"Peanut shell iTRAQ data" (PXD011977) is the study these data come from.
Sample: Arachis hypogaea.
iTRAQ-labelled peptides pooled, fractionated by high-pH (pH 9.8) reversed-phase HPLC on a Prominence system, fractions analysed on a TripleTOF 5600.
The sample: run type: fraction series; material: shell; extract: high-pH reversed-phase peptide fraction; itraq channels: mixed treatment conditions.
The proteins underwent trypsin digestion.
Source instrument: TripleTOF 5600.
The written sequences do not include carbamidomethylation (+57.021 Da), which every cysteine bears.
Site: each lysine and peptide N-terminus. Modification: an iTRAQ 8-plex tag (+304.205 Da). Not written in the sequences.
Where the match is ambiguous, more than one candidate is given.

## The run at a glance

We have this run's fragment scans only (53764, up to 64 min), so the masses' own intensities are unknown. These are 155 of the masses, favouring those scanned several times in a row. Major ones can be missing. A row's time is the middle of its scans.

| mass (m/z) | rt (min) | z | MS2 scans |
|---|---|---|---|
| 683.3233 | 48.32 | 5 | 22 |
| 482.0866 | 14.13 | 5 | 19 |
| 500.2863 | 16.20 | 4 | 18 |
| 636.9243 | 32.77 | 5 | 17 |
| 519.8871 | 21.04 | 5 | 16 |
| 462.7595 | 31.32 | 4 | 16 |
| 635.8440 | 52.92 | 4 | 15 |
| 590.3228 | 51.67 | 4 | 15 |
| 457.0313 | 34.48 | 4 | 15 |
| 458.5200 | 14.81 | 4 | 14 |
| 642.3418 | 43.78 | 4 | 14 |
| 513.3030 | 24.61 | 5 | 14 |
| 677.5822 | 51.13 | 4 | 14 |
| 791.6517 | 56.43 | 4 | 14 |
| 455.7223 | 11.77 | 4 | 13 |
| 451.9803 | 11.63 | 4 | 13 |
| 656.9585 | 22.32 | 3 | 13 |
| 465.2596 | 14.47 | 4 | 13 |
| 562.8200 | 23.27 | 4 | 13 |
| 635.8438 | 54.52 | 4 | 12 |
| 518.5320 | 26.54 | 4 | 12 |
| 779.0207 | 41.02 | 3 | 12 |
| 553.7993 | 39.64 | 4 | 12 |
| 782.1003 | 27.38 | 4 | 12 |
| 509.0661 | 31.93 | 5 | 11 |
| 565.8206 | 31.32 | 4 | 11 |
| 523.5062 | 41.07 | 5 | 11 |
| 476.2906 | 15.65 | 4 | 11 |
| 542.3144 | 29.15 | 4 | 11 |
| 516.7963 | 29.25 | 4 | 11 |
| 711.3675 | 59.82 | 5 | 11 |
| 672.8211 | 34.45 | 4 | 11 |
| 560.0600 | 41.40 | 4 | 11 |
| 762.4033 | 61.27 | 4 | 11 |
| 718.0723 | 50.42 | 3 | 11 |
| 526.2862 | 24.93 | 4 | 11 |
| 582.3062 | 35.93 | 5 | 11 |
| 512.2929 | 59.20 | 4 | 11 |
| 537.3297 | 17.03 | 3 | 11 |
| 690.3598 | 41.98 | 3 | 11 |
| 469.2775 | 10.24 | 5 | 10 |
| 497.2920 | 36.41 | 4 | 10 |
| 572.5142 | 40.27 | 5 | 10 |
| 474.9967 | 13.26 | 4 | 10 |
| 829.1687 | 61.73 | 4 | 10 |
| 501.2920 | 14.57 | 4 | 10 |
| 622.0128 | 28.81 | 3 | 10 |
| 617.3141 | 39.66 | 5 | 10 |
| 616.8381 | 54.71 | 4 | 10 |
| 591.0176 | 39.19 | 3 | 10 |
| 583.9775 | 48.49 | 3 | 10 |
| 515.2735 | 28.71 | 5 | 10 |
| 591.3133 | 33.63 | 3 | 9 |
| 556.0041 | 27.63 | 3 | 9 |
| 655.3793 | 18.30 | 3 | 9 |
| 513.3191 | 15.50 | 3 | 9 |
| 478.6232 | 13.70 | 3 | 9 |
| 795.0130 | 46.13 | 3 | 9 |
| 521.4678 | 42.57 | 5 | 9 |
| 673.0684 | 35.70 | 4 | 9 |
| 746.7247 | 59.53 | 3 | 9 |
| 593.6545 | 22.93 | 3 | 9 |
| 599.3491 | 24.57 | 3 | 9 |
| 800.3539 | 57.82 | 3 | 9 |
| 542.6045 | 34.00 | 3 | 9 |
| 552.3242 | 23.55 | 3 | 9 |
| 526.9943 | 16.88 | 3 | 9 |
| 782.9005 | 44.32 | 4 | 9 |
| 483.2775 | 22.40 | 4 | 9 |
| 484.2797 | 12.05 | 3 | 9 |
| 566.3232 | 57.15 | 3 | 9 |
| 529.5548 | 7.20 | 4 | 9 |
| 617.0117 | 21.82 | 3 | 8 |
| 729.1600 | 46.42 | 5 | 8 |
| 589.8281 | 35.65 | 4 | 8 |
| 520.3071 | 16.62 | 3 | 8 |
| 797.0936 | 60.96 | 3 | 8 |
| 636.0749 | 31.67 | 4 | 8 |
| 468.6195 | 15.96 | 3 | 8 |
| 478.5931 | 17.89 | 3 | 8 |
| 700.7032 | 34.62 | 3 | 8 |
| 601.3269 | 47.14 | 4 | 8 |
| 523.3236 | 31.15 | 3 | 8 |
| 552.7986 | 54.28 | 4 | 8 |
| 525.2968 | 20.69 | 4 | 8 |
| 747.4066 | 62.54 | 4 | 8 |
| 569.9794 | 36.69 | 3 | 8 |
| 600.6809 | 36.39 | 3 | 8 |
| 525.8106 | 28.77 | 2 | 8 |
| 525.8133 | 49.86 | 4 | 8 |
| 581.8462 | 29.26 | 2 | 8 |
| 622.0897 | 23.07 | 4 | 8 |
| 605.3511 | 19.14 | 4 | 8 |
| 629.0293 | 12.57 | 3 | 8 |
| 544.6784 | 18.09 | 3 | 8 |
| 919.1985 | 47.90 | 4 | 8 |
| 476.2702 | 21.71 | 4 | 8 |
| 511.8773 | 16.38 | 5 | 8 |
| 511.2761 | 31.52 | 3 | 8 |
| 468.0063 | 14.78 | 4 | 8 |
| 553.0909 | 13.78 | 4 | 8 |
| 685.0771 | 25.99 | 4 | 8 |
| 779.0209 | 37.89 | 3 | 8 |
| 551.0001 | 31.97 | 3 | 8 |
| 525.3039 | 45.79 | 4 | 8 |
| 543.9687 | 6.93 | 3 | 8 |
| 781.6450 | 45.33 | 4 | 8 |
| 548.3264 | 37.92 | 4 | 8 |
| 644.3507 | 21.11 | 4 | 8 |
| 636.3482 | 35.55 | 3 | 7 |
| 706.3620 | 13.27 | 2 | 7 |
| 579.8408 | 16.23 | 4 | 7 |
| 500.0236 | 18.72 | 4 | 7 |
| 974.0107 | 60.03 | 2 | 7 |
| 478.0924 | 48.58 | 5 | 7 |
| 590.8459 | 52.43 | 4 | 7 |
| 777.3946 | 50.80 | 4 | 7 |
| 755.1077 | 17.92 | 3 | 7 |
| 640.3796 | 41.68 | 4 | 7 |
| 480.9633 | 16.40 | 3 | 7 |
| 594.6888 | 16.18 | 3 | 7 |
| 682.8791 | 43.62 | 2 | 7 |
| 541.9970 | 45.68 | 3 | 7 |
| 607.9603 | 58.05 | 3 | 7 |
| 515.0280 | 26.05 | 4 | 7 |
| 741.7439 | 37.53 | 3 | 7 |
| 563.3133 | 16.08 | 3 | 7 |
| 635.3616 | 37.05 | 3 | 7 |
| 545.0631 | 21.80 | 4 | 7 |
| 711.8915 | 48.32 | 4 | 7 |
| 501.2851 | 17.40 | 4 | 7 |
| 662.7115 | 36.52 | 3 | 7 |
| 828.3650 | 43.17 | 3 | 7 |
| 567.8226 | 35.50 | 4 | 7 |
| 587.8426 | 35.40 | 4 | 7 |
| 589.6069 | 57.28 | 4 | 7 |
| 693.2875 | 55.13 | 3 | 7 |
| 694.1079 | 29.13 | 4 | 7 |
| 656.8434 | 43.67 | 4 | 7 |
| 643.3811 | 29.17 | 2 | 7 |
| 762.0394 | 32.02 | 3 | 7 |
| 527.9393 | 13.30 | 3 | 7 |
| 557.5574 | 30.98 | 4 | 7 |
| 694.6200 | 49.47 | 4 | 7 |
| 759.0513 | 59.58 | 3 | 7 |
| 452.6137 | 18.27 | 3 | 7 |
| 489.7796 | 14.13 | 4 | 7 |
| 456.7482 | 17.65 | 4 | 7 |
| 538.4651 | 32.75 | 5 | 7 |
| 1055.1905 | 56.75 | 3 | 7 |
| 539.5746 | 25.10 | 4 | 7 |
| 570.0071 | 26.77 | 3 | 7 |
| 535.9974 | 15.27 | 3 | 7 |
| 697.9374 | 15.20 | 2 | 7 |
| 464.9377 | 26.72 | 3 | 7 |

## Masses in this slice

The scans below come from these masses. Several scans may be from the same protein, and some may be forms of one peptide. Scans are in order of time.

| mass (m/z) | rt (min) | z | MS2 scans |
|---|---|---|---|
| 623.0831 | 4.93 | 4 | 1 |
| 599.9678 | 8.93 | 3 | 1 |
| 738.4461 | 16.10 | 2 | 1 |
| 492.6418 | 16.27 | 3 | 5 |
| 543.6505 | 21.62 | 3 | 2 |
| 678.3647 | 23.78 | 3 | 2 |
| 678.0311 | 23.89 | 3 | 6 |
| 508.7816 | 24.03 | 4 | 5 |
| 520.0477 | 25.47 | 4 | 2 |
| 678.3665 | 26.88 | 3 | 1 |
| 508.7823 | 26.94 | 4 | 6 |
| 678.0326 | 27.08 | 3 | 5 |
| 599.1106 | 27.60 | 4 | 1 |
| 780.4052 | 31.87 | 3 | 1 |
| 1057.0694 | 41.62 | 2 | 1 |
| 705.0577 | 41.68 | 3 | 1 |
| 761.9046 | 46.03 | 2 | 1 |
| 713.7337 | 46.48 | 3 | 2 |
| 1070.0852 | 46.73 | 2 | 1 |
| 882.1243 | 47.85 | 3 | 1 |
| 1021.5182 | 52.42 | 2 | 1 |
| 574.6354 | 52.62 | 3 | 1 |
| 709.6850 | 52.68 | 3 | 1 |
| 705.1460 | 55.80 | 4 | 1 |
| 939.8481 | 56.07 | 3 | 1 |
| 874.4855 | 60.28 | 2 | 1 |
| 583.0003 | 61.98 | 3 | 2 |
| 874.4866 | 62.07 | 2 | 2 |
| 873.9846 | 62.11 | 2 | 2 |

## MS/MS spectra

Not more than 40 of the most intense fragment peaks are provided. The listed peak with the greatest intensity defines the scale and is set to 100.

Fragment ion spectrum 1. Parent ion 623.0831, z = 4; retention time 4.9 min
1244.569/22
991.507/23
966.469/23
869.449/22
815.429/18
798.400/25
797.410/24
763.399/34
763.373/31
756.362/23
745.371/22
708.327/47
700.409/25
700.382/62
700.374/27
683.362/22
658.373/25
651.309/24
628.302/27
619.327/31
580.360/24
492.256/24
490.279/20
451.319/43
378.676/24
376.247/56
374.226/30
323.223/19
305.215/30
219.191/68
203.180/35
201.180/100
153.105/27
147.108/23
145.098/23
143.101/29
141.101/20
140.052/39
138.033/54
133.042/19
Peak annotations: 451.319 = y1 +K, 580.360 = y2 +E, 376.247 = b1 +A, 619.327 = b3 +NE, 763.399 = b5 +SG, 991.507 = b7 +VE, 745.371 = b5-H2O, 305.215 = intact tag
Proposed sequence: ANESGVENEENKEK [strong, 90%]
From: Calnexin homolog (Ahy_A03g012339, A0A445DT61)

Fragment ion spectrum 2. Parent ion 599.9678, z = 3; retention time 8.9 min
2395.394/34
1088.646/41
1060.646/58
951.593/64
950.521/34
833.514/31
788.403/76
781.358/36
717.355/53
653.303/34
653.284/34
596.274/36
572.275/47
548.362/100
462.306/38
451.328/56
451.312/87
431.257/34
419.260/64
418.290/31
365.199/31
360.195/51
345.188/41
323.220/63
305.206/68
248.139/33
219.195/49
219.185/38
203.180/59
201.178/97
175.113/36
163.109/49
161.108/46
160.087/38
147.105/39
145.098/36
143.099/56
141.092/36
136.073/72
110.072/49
Peak annotations: -
Proposed sequence: no confident match

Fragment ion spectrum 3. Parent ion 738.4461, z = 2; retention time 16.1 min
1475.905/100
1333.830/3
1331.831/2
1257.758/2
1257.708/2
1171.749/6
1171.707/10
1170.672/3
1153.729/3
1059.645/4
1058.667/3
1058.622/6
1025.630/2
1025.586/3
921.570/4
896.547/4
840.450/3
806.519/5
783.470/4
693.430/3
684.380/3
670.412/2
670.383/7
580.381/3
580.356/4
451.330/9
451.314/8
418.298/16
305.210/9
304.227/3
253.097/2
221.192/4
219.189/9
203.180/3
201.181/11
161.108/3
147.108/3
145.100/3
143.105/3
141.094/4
Peak annotations: 451.314 = y1 +K, 580.356 = y2 +E, 806.519 = y4 +LI, 921.570 = y5 +D, 1058.622 = y6 +H, 418.298 = b1 +I, 670.383 = b3 +HD, 783.470 = b4 +L, 896.547 = b5 +I, 1025.586 = b6 +E, 1475.905 = p, 305.210 = intact tag
Proposed sequence: IHDLIEK [very strong, 99%]
From: Calnexin homolog (Ahy_A03g012339, A0A445DT61)

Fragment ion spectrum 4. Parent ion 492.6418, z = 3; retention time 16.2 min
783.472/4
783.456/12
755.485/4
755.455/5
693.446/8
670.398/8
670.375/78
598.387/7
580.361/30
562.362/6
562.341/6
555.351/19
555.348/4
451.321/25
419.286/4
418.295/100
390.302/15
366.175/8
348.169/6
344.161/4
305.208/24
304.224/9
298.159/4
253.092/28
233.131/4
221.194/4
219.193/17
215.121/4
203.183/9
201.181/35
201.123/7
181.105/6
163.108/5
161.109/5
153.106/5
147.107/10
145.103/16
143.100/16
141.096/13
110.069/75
The same neutral mass as scan 3, in a different charge state and at about the same time. Recurring here: that scan's b1, b3, b4, y1 and y2.
Peak annotations: 451.321 = y1 +K, 580.361 = y2 +E, 693.446 = y3 +I, 418.295 = b1 +I, 555.351 = b2 +H, 670.375 = b3 +D, 783.472 = b4 +L, 562.341 = y2-H2O, 390.302 = a1, 253.092 = int HD, 366.175 = int HDL, 110.069 = imm(H)
Proposed sequence: IHDLIEK [very strong, 99%]
From: Calnexin homolog (Ahy_A03g012339, A0A445DT61)

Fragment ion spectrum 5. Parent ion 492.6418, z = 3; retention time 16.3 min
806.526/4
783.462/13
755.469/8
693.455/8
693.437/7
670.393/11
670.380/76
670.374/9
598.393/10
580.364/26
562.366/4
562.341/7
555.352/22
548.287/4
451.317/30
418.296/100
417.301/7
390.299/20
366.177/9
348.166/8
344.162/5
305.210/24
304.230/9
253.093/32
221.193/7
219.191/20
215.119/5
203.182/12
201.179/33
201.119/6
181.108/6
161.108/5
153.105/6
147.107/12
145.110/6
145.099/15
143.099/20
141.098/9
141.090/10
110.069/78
The same precursor as scan 4 and at about the same time. Shared peaks include that scan's b1, b2, b3, b4, y1, y2 and y3.
Peak annotations: 451.317 = y1 +K, 580.364 = y2 +E, 693.437 = y3 +I, 806.526 = y4 +L, 418.296 = b1 +I, 555.352 = b2 +H, 670.380 = b3 +D, 783.462 = b4 +L, 562.341 = y2-H2O, 390.299 = a1, 755.469 = a4, 253.093 = int HD, 366.177 = int HDL, 110.069 = imm(H), 305.210 = intact tag
Proposed sequence: IHDLIEK [very strong, 99%]
From: Calnexin homolog (Ahy_A03g012339, A0A445DT61)

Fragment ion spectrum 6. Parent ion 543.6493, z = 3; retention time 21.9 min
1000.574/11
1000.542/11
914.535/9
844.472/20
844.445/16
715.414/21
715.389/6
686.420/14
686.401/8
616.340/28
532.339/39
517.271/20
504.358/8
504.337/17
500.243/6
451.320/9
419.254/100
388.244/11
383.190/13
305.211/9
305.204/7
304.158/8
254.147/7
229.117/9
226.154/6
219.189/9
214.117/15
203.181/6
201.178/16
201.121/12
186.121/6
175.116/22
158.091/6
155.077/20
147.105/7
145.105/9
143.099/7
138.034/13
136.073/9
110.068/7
Peak annotations: 175.116 = y1 +R, 304.158 = y2 +E, 517.271 = y4 +NV, 616.340 = y5 +V, 715.414 = y6 +V, 844.445 = y7 +E, 1000.542 = y9 +GV, 419.254 = b1 +N, 532.339 = b2 +I, 686.420 = b4 +PG, 914.535 = b6 +VE, 158.091 = y1-NH3, 500.243 = y4-NH3, 504.337 = a2, 201.121 = int VE-CO, 214.117 = int VN, 229.117 = int VE, 254.147 = int PGV, 383.190 = int PGVE, 305.211 = intact tag
Proposed sequence: NIPGVEVVNVER [very strong, 99%]
From: Large ribosomal subunit protein uL4 C-terminal domain-containing protein (Ahy_B02g059350, A0A445AGJ8)

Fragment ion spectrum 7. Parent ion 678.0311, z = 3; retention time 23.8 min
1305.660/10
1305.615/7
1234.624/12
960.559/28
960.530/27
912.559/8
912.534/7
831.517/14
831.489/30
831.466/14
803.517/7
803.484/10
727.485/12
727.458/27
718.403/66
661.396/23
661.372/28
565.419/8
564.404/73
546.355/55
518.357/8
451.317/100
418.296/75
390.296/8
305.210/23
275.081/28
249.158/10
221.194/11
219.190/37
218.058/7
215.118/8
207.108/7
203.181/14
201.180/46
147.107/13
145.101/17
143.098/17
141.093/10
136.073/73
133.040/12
Peak annotations: 451.317 = y1 +K, 564.404 = y2 +L, 727.458 = y3 +Y, 912.534 = y6 +GGA, 418.296 = b1 +L, 546.355 = b2 +Q, 661.372 = b3 +N(deam), 718.403 = b4 +G, 831.489 = b5 +L, 960.530 = b6 +E, 1234.624 = b9 +CGG, 1305.660 = b10 +A, 390.296 = a1, 518.357 = a2, 218.058 = int CG, 275.081 = int CGG, 136.073 = imm(Y), 305.210 = intact tag
Proposed sequence: LQN(deam)GLECGGAYLK [very strong, 99%]
From: Calnexin homolog (Ahy_A03g012339, A0A445DT61)

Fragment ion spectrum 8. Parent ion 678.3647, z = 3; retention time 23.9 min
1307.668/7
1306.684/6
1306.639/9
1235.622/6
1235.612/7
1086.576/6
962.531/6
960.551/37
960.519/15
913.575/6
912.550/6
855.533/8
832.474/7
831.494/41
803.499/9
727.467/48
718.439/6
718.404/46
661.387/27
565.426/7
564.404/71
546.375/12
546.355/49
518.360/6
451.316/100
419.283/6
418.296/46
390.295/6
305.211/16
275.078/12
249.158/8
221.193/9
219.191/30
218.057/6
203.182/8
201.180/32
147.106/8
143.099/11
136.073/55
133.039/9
Peak annotations: 451.316 = y1 +K, 564.404 = y2 +L, 727.467 = y3 +Y, 855.533 = y5 +GA, 912.550 = y6 +G, 418.296 = b1 +L, 546.355 = b2 +Q, 661.387 = b3 +N(deam), 718.404 = b4 +G, 831.494 = b5 +L, 960.519 = b6 +E, 390.295 = a1, 518.360 = a2, 803.499 = a5, 218.057 = int CG, 305.211 = intact tag
Proposed sequence: LQN(deam)GLECGGAYLK picked at isotope +1 [strong, 90%]
From: Calnexin homolog (Ahy_A03g012339, A0A445DT61)

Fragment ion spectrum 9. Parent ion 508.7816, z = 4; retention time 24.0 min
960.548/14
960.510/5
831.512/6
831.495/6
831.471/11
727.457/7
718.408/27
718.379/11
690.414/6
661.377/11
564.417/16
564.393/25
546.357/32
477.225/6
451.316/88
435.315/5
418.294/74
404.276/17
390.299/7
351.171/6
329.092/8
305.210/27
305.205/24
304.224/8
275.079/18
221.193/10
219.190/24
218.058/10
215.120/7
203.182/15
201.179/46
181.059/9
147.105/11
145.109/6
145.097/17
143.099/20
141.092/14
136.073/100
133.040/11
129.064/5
The same neutral mass as scan 7, at another charge and at about the same time. The peaks in common include scan 7's b2, b3, b4, b5, b6, y1, y2 and y3.
Peak annotations: 451.316 = y1 +K, 564.393 = y2 +L, 727.457 = y3 +Y, 418.294 = b1 +L, 546.357 = b2 +Q, 661.377 = b3 +N(deam), 718.408 = b4 +G, 831.495 = b5 +L, 960.548 = b6 +E, 390.299 = a1, 129.064 = int GA, 218.058 = int CG, 275.079 = int CGG, 136.073 = imm(Y), 305.210 = intact tag
Proposed sequence: LQN(deam)GLECGGAYLK [very strong, 98%]
From: Calnexin homolog (Ahy_A03g012339, A0A445DT61)

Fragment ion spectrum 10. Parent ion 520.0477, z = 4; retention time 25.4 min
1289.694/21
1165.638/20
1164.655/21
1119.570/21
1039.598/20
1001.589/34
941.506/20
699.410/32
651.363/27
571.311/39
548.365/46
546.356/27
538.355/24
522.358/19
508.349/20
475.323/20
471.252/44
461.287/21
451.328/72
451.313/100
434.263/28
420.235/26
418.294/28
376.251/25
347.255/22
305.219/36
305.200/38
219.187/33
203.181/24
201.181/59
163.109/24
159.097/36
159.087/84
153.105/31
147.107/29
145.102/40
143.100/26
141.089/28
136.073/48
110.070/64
Peak annotations: 451.313 = y1 +K, 508.349 = y2 +G, 305.200 = y3 2+ +T, 434.263 = b1 +E, 571.311 = b2 +H, 941.506 = b6, 471.252 = b6 2+, 110.070 = imm(H)
Proposed sequence: EHLAEGIVWETGK [very strong, 99%]
From: Uncharacterized protein (Ahy_A05g022564, A0A445D0V7)

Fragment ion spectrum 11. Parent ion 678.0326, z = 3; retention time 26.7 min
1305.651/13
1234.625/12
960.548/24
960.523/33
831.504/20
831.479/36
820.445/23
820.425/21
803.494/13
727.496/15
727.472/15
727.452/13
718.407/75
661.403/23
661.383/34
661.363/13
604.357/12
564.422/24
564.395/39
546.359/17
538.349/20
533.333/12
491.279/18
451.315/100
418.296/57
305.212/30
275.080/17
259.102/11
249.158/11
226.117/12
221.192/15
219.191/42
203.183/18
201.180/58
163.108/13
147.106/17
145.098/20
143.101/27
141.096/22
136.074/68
Same precursor as scan 7, but 3 min later. The peaks in common include scan 7's b4, b5, b6, b9, b10, y1, y2 and y3.
Peak annotations: 451.315 = y1 +K, 564.395 = y2 +L, 727.472 = y3 +Y, 418.296 = b1 +L, 546.359 = b2 +Q, 661.383 = b3 +N(deam), 718.407 = b4 +G, 831.479 = b5 +L, 960.523 = b6 +E, 1234.625 = b9 +CGG, 1305.651 = b10 +A, 803.494 = a5, 275.080 = int CGG, 136.074 = imm(Y), 305.212 = intact tag
Proposed sequence: LQN(deam)GLECGGAYLK [very strong, 99%]
From: Calnexin homolog (Ahy_A03g012339, A0A445DT61)

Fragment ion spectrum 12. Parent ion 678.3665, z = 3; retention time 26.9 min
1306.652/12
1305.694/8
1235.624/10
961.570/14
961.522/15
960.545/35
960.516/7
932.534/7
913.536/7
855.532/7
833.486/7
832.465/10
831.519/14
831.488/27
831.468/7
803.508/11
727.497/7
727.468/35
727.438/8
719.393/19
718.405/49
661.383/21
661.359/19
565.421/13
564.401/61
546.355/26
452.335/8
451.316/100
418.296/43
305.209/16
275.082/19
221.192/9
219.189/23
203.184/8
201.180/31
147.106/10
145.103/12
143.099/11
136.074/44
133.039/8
Peak annotations: 451.316 = y1 +K, 564.401 = y2 +L, 727.468 = y3 +Y, 855.532 = y5 +GA, 418.296 = b1 +L, 546.355 = b2 +Q, 661.383 = b3 +N(deam), 718.405 = b4 +G, 831.488 = b5 +L, 960.516 = b6 +E, 932.534 = a6, 275.082 = int CGG, 136.074 = imm(Y), 961.522 = b6 iso1
Proposed sequence: LQN(deam)GLECGGAYLK picked at isotope +1 [strong, 90%]
From: Calnexin homolog (Ahy_A03g012339, A0A445DT61)

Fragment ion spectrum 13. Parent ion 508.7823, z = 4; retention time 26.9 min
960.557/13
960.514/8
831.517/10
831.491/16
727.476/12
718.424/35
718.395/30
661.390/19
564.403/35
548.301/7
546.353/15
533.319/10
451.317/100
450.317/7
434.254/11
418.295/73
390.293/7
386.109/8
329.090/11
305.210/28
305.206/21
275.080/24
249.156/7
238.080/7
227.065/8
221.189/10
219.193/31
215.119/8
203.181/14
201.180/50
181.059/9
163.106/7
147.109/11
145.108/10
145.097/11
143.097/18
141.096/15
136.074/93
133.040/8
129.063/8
The same precursor as scan 9, but 3 min later. The peaks in common include scan 9's b1, b2, b3, b4, b5, y1 and y2.
Peak annotations: 451.317 = y1 +K, 564.403 = y2 +L, 727.476 = y3 +Y, 418.295 = b1 +L, 546.353 = b2 +Q, 661.390 = b3 +N(deam), 718.395 = b4 +G, 831.491 = b5 +L, 960.514 = b6 +E, 275.080 = int CGG, 136.074 = imm(Y), 305.210 = intact tag
Proposed sequence: LQN(deam)GLECGGAYLK [moderate, 80%]; or none of these [very weak, 20%]
From: Calnexin homolog (Ahy_A03g012339, A0A445DT61), if the peptide is right

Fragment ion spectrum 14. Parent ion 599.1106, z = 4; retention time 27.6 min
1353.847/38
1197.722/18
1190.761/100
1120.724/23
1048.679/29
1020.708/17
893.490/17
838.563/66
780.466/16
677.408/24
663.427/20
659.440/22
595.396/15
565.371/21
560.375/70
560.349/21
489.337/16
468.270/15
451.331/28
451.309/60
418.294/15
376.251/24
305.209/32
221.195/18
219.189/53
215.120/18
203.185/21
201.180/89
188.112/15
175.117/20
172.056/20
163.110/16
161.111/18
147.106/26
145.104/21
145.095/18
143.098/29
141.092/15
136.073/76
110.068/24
Peak annotations: 565.371 = y2 +NK, 780.466 = y4 +TN, 838.563 = b2 +TK, 1048.679 = b4 +PL, 560.375 = b5 2+ +A, 1190.761 = b6 +A, 1353.847 = b7 +Y, 677.408 = b7 2+, 1020.708 = a4, 136.073 = imm(Y)
Proposed sequence: TKPLAAYIFTNNK [very strong, 99%]
From: Aldehyde dehydrogenase (Ahy_A07g033729, A0A445C9X6)

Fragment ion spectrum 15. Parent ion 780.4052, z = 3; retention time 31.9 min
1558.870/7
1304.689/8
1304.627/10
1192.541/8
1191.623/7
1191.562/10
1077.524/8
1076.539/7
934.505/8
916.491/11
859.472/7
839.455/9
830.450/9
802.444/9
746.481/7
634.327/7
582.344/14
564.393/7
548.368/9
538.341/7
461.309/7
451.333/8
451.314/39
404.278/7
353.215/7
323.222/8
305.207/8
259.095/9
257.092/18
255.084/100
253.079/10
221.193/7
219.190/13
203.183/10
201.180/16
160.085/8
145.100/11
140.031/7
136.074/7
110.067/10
Peak annotations: 451.314 = y1 +K, 564.393 = y2 +I, 830.450 = b4, 802.444 = a4, 136.074 = imm(Y)
Proposed sequence: YNTFNSATELENSIK [weak, 60%]; or none of these [weak, 40%]
From: DNA primase (Ahy_B08g093880, A0A444Y7A5), if the peptide is right

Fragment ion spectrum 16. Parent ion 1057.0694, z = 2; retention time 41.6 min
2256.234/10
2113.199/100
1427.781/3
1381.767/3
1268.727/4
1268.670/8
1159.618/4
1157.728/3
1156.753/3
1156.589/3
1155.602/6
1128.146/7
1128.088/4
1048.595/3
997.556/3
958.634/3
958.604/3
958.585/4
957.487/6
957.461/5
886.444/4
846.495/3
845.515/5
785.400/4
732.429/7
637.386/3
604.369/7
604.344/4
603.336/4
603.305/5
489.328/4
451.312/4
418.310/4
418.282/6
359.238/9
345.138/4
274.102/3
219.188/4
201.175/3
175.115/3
Peak annotations: 359.238 = y3 +ALR, 603.305 = y5 +ED, 886.444 = y8 +PAD, 957.461 = y9 +A, 1155.602 = y11 +VV, 1268.670 = y12 +L, 1381.767 = y13 +I, 489.328 = b2 +LA, 604.369 = b3 +D, 732.429 = b4 +Q, 845.515 = b5 +I, 958.585 = b6 +L, 1048.595 = p-NH3 2+
Proposed sequence: LADQILVVAPADEDALR [very strong, 99%]
From: Signal recognition particle subunit SRP72 (Ahy_A03g010191, A0A445DLV0)

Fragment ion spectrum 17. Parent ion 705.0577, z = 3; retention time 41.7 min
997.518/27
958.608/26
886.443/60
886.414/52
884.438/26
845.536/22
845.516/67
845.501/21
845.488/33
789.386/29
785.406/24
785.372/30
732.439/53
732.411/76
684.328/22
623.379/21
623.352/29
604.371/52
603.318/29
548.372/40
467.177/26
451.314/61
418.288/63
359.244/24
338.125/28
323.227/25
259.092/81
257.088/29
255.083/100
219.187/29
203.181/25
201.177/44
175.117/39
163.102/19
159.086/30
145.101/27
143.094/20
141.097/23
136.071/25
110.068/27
The same neutral mass as scan 16, at another charge and at about the same time. Shared peaks include that scan's b3, b4, b5, y3 and y5.
Peak annotations: 175.117 = y1 +R, 359.244 = y3 +AL, 603.318 = y5 +ED, 789.386 = y7 +AD, 886.414 = y8 +P, 604.371 = b3 +LAD, 732.411 = b4 +Q, 845.501 = b5 +I
Proposed sequence: LADQILVVAPADEDALR [very strong, 99%]
From: Signal recognition particle subunit SRP72 (Ahy_A03g010191, A0A445DLV0)

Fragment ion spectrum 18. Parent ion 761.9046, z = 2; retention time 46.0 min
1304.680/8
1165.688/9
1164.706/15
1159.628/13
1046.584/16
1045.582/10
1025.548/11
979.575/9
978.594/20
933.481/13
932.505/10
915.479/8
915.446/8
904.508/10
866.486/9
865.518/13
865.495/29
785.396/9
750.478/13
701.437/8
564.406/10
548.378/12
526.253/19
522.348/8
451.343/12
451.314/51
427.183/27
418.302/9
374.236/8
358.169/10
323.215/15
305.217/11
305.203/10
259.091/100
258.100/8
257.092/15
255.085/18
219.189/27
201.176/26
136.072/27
Peak annotations: -
Proposed sequence: unknown

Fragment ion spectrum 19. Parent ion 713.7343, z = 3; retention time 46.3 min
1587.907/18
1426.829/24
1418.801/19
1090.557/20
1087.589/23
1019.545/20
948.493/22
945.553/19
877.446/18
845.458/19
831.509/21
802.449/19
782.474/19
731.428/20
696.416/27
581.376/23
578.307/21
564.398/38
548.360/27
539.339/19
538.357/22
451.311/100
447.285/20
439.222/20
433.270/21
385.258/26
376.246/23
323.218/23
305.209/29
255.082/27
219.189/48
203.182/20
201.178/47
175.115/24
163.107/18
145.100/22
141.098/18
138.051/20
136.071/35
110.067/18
Peak annotations: 451.311 = y1 +K, 564.398 = y2 +I, 376.246 = b1 +A, 578.307 = b3 +SD, 877.446 = b6 +IEG, 948.493 = b7 +A, 1019.545 = b8 +A, 1090.557 = b9 +A, 305.209 = intact tag
Proposed sequence: ASDIEGAAAVLDSAIK [very strong, 99%]
From: Signal recognition particle subunit SRP72 (Ahy_A03g010191, A0A445DLV0)

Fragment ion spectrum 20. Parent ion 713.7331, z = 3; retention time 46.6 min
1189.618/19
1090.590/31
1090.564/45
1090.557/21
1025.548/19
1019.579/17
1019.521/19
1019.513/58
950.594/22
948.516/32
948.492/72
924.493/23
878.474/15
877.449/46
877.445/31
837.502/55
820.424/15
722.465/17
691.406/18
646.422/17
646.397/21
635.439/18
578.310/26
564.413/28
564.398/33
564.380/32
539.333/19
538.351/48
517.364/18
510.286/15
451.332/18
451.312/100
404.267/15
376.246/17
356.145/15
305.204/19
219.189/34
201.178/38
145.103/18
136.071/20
The same precursor as scan 19 and at about the same time. The peaks in common include scan 19's b1, b3, b6, b7, b9, y1 and y2.
Peak annotations: 451.312 = y1 +K, 564.398 = y2 +I, 635.439 = y3 +A, 722.465 = y4 +S, 837.502 = y5 +D, 950.594 = y6 +L, 376.246 = b1 +A, 578.310 = b3 +SD, 691.406 = b4 +I, 820.424 = b5 +E, 877.449 = b6 +G, 948.492 = b7 +A, 1019.521 = b8 +A, 1090.564 = b9 +A, 1189.618 = b10 +V
Proposed sequence: ASDIEGAAAVLDSAIK [very strong, 99%]
From: Signal recognition particle subunit SRP72 (Ahy_A03g010191, A0A445DLV0)

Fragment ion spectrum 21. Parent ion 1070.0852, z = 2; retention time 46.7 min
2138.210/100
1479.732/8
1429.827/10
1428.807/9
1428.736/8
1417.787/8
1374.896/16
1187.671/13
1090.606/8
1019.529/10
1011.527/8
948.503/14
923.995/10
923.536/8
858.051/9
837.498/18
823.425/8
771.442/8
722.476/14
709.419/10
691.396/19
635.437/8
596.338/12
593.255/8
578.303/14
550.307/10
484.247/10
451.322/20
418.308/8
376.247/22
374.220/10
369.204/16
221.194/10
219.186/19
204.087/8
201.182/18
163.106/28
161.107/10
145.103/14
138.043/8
Same neutral mass as scan 20, in a different charge state and at about the same time. Recurring here: that scan's b3, b4, b7, b8, y1, y3, y4 and y5.
Peak annotations: 451.322 = y1 +K, 635.437 = y3 +AI, 722.476 = y4 +S, 837.498 = y5 +D, 376.247 = b1 +A, 578.303 = b3 +SD, 691.396 = b4 +I, 948.503 = b7 +EGA, 1019.529 = b8 +A, 550.307 = a3
Proposed sequence: ASDIEGAAAVLDSAIK [very strong, 99%]
From: Signal recognition particle subunit SRP72 (Ahy_A03g010191, A0A445DLV0)

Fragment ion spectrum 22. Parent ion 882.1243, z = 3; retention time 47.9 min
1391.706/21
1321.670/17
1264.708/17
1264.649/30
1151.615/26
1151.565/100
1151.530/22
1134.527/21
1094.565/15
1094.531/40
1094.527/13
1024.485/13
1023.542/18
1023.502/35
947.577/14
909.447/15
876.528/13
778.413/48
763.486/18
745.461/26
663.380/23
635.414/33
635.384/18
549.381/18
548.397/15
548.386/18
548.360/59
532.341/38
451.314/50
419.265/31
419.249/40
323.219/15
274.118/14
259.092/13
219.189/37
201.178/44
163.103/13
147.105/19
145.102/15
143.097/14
Peak annotations: 451.314 = y1 +K, 635.414 = y3 +SP, 947.577 = y6 +AIQ, 419.249 = b1 +N, 532.341 = b2 +I, 663.380 = b3 +M, 778.413 = b4 +D, 909.447 = b5 +M, 1023.502 = b6 +N, 1094.527 = b7 +A, 1151.565 = b8 +G, 1264.649 = b9 +L, 1321.670 = b10 +G, 745.461 = y4-H2O, 1134.527 = b8-NH3, 635.384 = a3
Proposed sequence: NIMDMNAGLGSFAAAIQSPK [very strong, 99%]
From: Methyltransferase (Ahy_B03g062566, A0A444ZUP3)

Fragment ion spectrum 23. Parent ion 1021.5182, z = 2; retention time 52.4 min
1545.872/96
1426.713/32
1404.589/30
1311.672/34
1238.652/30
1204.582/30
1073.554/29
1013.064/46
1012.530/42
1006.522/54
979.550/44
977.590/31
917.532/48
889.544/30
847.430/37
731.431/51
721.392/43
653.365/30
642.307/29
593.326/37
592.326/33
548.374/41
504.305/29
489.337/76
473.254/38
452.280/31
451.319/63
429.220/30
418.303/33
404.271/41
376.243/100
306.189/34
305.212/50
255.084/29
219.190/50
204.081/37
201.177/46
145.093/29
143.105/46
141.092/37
Peak annotations: 592.326 = y5, 1311.672 = y10, 376.243 = b1 +A, 489.337 = b2 +I, 731.431 = b4 +QN, 917.532 = b5 +W, 1012.530 = p-H2O 2+
Proposed sequence: AIQNWIQYEGNVFR [weak, 55%]; or none of these [weak, 45%]
From: Methyltransferase (Ahy_B03g062566, A0A444ZUP3), if the peptide is right

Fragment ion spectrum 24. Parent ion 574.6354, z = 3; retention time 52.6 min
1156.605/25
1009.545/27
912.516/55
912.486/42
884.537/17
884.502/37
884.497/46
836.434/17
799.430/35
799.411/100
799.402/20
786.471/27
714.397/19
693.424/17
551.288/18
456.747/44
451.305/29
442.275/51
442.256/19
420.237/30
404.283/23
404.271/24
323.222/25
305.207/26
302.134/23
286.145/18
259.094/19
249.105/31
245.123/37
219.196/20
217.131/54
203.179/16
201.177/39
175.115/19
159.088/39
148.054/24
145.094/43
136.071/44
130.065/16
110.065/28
Peak annotations: 249.105 = y2 +TE, 442.275 = b1 +H, 799.411 = b5, 912.486 = b6 +L, 456.747 = b6 2+, 1009.545 = b7 +P, 1156.605 = b8 +F, 302.134 = y3-H2O, 884.497 = a6, 159.088 = imm(W), 305.207 = intact tag
Proposed sequence: HGGWGLPFFVATE [very strong, 99%]
From: Phospholipid scramblase (Ahy_B04g069229, A0A444ZC11)

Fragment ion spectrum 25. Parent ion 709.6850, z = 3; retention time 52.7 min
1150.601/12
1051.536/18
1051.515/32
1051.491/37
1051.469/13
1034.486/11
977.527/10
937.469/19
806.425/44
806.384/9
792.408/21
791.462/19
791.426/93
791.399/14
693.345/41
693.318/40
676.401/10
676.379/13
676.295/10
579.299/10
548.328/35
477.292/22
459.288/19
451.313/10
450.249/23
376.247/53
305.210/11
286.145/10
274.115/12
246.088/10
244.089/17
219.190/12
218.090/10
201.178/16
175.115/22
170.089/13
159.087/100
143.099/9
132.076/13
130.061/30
Peak annotations: 450.249 = y3 +FQR, 579.299 = y4 +E, 693.318 = y5 +N, 806.425 = y6 +I, 937.469 = y7 +M, 1051.491 = y8 +N, 376.247 = b1 +A, 477.292 = b2 +T, 548.328 = b3 +A, 676.401 = b4 +Q, 791.426 = b5 +D, 286.145 = y2-NH3, 676.295 = y5-NH3, 1034.486 = y8-NH3, 459.288 = b2-H2O
Proposed sequence: ATAQDWVNMINEFQR [very strong, 99%]
From: Beta-glucosidase (Ahy_A04g020854, A0A445DIN3)

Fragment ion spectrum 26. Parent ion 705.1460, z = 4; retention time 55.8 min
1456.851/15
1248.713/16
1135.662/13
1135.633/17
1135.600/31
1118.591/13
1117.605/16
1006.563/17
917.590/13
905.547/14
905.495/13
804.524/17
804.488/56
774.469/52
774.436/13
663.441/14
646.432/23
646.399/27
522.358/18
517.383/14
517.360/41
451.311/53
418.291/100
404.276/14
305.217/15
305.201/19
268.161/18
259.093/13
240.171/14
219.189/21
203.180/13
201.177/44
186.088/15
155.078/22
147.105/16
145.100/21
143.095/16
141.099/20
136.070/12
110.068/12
Peak annotations: 451.311 = y1 +K, 522.358 = y2 +A, 804.488 = y5 +PAN, 917.590 = y6 +L, 1456.851 = y12, 418.291 = b1 +I, 517.360 = b2 +V, 646.399 = b3 +E, 774.469 = b4 +Q, 905.495 = b5 +M, 1006.563 = b6 +T, 1135.600 = b7 +E, 1117.605 = b7-H2O, 1118.591 = b7-NH3, 186.088 = int QG
Proposed sequence: IVEQMTEIIPGLQGSLPANAK [very strong, 99%]
From: Beta-glucosidase (Ahy_A04g020854, A0A445DIN3)

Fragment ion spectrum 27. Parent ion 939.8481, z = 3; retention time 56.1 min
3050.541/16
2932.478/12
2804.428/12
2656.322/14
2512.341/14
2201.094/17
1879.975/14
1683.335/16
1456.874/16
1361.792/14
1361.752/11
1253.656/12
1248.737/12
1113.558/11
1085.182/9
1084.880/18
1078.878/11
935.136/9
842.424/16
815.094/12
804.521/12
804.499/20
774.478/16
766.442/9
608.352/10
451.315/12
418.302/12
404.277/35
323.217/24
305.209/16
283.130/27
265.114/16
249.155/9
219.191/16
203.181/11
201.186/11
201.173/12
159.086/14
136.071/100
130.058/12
The same neutral mass as scan 26, in a different charge state and at about the same time. Shared peaks include that scan's b1, b4, y1, y5 and y12.
Peak annotations: 451.315 = y1 +K, 804.499 = y5, 1456.874 = y12, 418.302 = b1 +I, 774.478 = b4 +VEQ, 1361.752 = b9
Proposed sequence: IVEQMTEIIPGLQGSLPANAK [strong, 90%]
From: Beta-glucosidase (Ahy_A04g020854, A0A445DIN3)

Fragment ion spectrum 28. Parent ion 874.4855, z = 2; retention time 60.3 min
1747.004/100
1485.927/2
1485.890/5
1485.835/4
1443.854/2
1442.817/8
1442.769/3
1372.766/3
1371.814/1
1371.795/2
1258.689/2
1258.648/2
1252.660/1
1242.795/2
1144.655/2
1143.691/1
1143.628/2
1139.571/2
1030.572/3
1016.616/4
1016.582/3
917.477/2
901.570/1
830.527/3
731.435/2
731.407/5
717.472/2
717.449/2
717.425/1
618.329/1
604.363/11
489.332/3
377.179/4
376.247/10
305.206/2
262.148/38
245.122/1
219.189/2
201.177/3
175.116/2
Peak annotations: 175.116 = y1 +R, 262.148 = y2 +S, 377.179 = y3 +N(deam), 618.329 = y5 +LQ, 731.407 = y6 +I, 917.477 = y8 +AD, 1030.572 = y9 +L, 1143.628 = y10 +I, 1258.648 = y11 +D, 376.247 = b1 +A, 489.332 = b2 +L, 604.363 = b3 +D, 717.449 = b4 +I, 830.527 = b5 +L, 901.570 = b6 +A, 1016.582 = b7 +D, 1485.835 = b11, 245.122 = y2-NH3
Proposed sequence: ALDILADILQN(deam)SR picked at isotope +1 [strong, 90%]
From: mitochondrial processing peptidase (Ahy_A07g036377, A0A445CG04)

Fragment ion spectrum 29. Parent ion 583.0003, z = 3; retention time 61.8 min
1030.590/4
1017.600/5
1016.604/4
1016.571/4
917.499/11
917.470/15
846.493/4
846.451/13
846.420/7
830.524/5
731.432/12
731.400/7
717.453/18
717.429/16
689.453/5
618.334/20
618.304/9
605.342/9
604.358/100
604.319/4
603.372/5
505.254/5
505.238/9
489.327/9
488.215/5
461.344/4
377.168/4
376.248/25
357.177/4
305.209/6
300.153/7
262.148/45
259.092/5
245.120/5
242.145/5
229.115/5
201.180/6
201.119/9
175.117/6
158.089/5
Peak annotations: 175.117 = y1 +R, 262.148 = y2 +S, 505.238 = y4 +QN(deam), 731.400 = y6 +IL, 846.420 = y7 +D, 917.470 = y8 +A, 376.248 = b1 +A, 489.327 = b2 +L, 604.358 = b3 +D, 717.453 = b4 +I, 830.524 = b5 +L, 1016.604 = b7 +AD, 158.089 = y1-NH3, 245.120 = y2-NH3, 488.215 = y4-NH3, 461.344 = a2, 229.115 = int LD, 300.153 = int LAD, 357.177 = int LQN(deam), 305.209 = intact tag
Proposed sequence: ALDILADILQN(deam)SR [very strong, 99%]
From: mitochondrial processing peptidase (Ahy_A07g036377, A0A445CG04)

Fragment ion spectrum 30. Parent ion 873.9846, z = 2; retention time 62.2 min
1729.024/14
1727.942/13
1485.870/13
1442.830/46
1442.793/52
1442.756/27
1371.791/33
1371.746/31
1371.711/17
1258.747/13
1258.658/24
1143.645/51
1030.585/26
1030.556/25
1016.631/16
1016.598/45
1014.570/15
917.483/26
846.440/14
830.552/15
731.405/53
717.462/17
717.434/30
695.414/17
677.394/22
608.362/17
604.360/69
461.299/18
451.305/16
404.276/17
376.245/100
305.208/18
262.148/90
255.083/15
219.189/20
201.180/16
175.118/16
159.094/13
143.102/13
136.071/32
Same neutral mass as scan 29, at another charge and at about the same time. Shared peaks include that scan's b1, b3, b7, y1, y2, y6, y7 and y8.
Peak annotations: 175.118 = y1 +R, 262.148 = y2 +S, 731.405 = y6, 846.440 = y7 +D, 917.483 = y8 +A, 1030.556 = y9 +L, 1143.645 = y10 +I, 1258.658 = y11 +D, 1371.746 = y12 +L, 376.245 = b1 +A, 604.360 = b3 +LD, 717.434 = b4 +I, 1016.598 = b7 +LAD, 1485.870 = b11
Proposed sequence: ALDILADILQN(deam)SR [moderate, 80%]; or ALDILADILQ(deam)NSR [very weak, 20%]
The doubt is over which residue is modified.
From: mitochondrial processing peptidase (Ahy_A07g036377, A0A445CG04)

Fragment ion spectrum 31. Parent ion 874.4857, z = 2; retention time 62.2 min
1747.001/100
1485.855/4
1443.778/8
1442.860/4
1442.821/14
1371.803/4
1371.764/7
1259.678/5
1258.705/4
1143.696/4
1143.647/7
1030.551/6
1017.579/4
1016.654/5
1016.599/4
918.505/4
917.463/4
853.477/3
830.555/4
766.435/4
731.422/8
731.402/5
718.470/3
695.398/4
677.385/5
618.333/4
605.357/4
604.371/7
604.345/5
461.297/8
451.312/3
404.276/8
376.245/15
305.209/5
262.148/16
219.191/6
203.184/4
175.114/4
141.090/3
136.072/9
Peak annotations: 262.148 = y2 +SR, 731.402 = y6, 917.463 = y8 +AD, 1030.551 = y9 +L, 1143.647 = y10 +I, 1371.764 = y12 +LD, 376.245 = b1 +A, 604.371 = b3 +LD, 1016.599 = b7, 1485.855 = b11, 677.385 = y12-H2O 2+, 1747.001 = p
Proposed sequence: ALDILADILQN(deam)SR picked at isotope +1 [weak, 40%]; or ALDILADILQ(deam)NSR picked at isotope +1 [very weak, 15%]; or none of these [weak, 45%]
From: mitochondrial processing peptidase (Ahy_A07g036377, A0A445CG04), if the peptide is right

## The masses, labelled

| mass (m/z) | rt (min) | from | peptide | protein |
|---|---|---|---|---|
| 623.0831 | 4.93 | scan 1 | ANESGVENEENKEK | Calnexin homolog (A0A445DT61) |
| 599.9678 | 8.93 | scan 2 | unassigned | - |
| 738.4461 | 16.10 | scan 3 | IHDLIEK | Calnexin homolog (A0A445DT61) |
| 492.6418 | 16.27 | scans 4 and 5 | IHDLIEK | Calnexin homolog (A0A445DT61) |
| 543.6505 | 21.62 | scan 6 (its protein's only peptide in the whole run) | NIPGVEVVNVER | Large ribosomal subunit protein uL4 C-terminal domain-containing protein (A0A445AGJ8) (rests on one peptide) |
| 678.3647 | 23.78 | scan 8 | LQN(deam)GLECGGAYLK picked at isotope +1 | Calnexin homolog (A0A445DT61) |
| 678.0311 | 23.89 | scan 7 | LQN(deam)GLECGGAYLK | Calnexin homolog (A0A445DT61) |
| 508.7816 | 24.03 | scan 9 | LQN(deam)GLECGGAYLK | Calnexin homolog (A0A445DT61) |
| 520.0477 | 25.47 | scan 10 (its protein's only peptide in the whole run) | EHLAEGIVWETGK | Uncharacterized protein (A0A445D0V7) (rests on one peptide) |
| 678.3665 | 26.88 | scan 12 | LQN(deam)GLECGGAYLK picked at isotope +1 | Calnexin homolog (A0A445DT61) |
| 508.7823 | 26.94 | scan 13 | LQN(deam)GLECGGAYLK (uncertain) | Calnexin homolog (A0A445DT61), if the peptide is right |
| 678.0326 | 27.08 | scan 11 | LQN(deam)GLECGGAYLK | Calnexin homolog (A0A445DT61) |
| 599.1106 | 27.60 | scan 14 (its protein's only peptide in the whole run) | TKPLAAYIFTNNK | Aldehyde dehydrogenase (A0A445C9X6) (rests on one peptide) |
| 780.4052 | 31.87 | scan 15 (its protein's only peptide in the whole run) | YNTFNSATELENSIK (uncertain) | DNA primase (A0A444Y7A5), if the peptide is right (rests on one peptide) |
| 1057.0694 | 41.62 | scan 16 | LADQILVVAPADEDALR | Signal recognition particle subunit SRP72 (A0A445DLV0) |
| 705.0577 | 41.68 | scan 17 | LADQILVVAPADEDALR | Signal recognition particle subunit SRP72 (A0A445DLV0) |
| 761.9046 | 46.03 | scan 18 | unassigned | - |
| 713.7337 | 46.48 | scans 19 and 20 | ASDIEGAAAVLDSAIK | Signal recognition particle subunit SRP72 (A0A445DLV0) |
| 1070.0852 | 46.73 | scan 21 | ASDIEGAAAVLDSAIK | Signal recognition particle subunit SRP72 (A0A445DLV0) |
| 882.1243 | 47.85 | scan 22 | NIMDMNAGLGSFAAAIQSPK | Methyltransferase (A0A444ZUP3) |
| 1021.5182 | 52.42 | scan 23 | AIQNWIQYEGNVFR (uncertain) | Methyltransferase (A0A444ZUP3), if the peptide is right |
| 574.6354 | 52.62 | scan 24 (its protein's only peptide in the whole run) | HGGWGLPFFVATE | Phospholipid scramblase (A0A444ZC11) (rests on one peptide) |
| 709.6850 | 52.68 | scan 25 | ATAQDWVNMINEFQR | Beta-glucosidase (A0A445DIN3) |
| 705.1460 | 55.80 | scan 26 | IVEQMTEIIPGLQGSLPANAK | Beta-glucosidase (A0A445DIN3) |
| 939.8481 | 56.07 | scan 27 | IVEQMTEIIPGLQGSLPANAK | Beta-glucosidase (A0A445DIN3) |
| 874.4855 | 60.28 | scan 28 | ALDILADILQN(deam)SR picked at isotope +1 | mitochondrial processing peptidase (A0A445CG04) |
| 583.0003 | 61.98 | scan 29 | ALDILADILQN(deam)SR | mitochondrial processing peptidase (A0A445CG04) |
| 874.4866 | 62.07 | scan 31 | ALDILADILQN(deam)SR picked at isotope +1 (only a guess) | mitochondrial processing peptidase (A0A445CG04), if the peptide is right |
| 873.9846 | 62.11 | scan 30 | ALDILADILQN(deam)SR (site uncertain) | mitochondrial processing peptidase (A0A445CG04) |

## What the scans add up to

- Scans 1, 3, 4, 5, 7, 8, 9, 11 and 12: 3 peptides of Calnexin homolog (Ahy_A03g012339, A0A445DT61). These scans cover residues 108-120, 458-464 and 513-526 of its 542 residues. Scan 13 may belong here too.
- Scans 16, 17, 19, 20 and 21: 2 peptides of Signal recognition particle subunit SRP72 (Ahy_A03g010191, A0A445DLV0). These scans cover residues 42-58 and 432-447 of its 664 residues.
- Scans 25, 26 and 27: 2 peptides of Beta-glucosidase (Ahy_A04g020854, A0A445DIN3). These scans cover residues 96-110 and 207-227 of its 681 residues.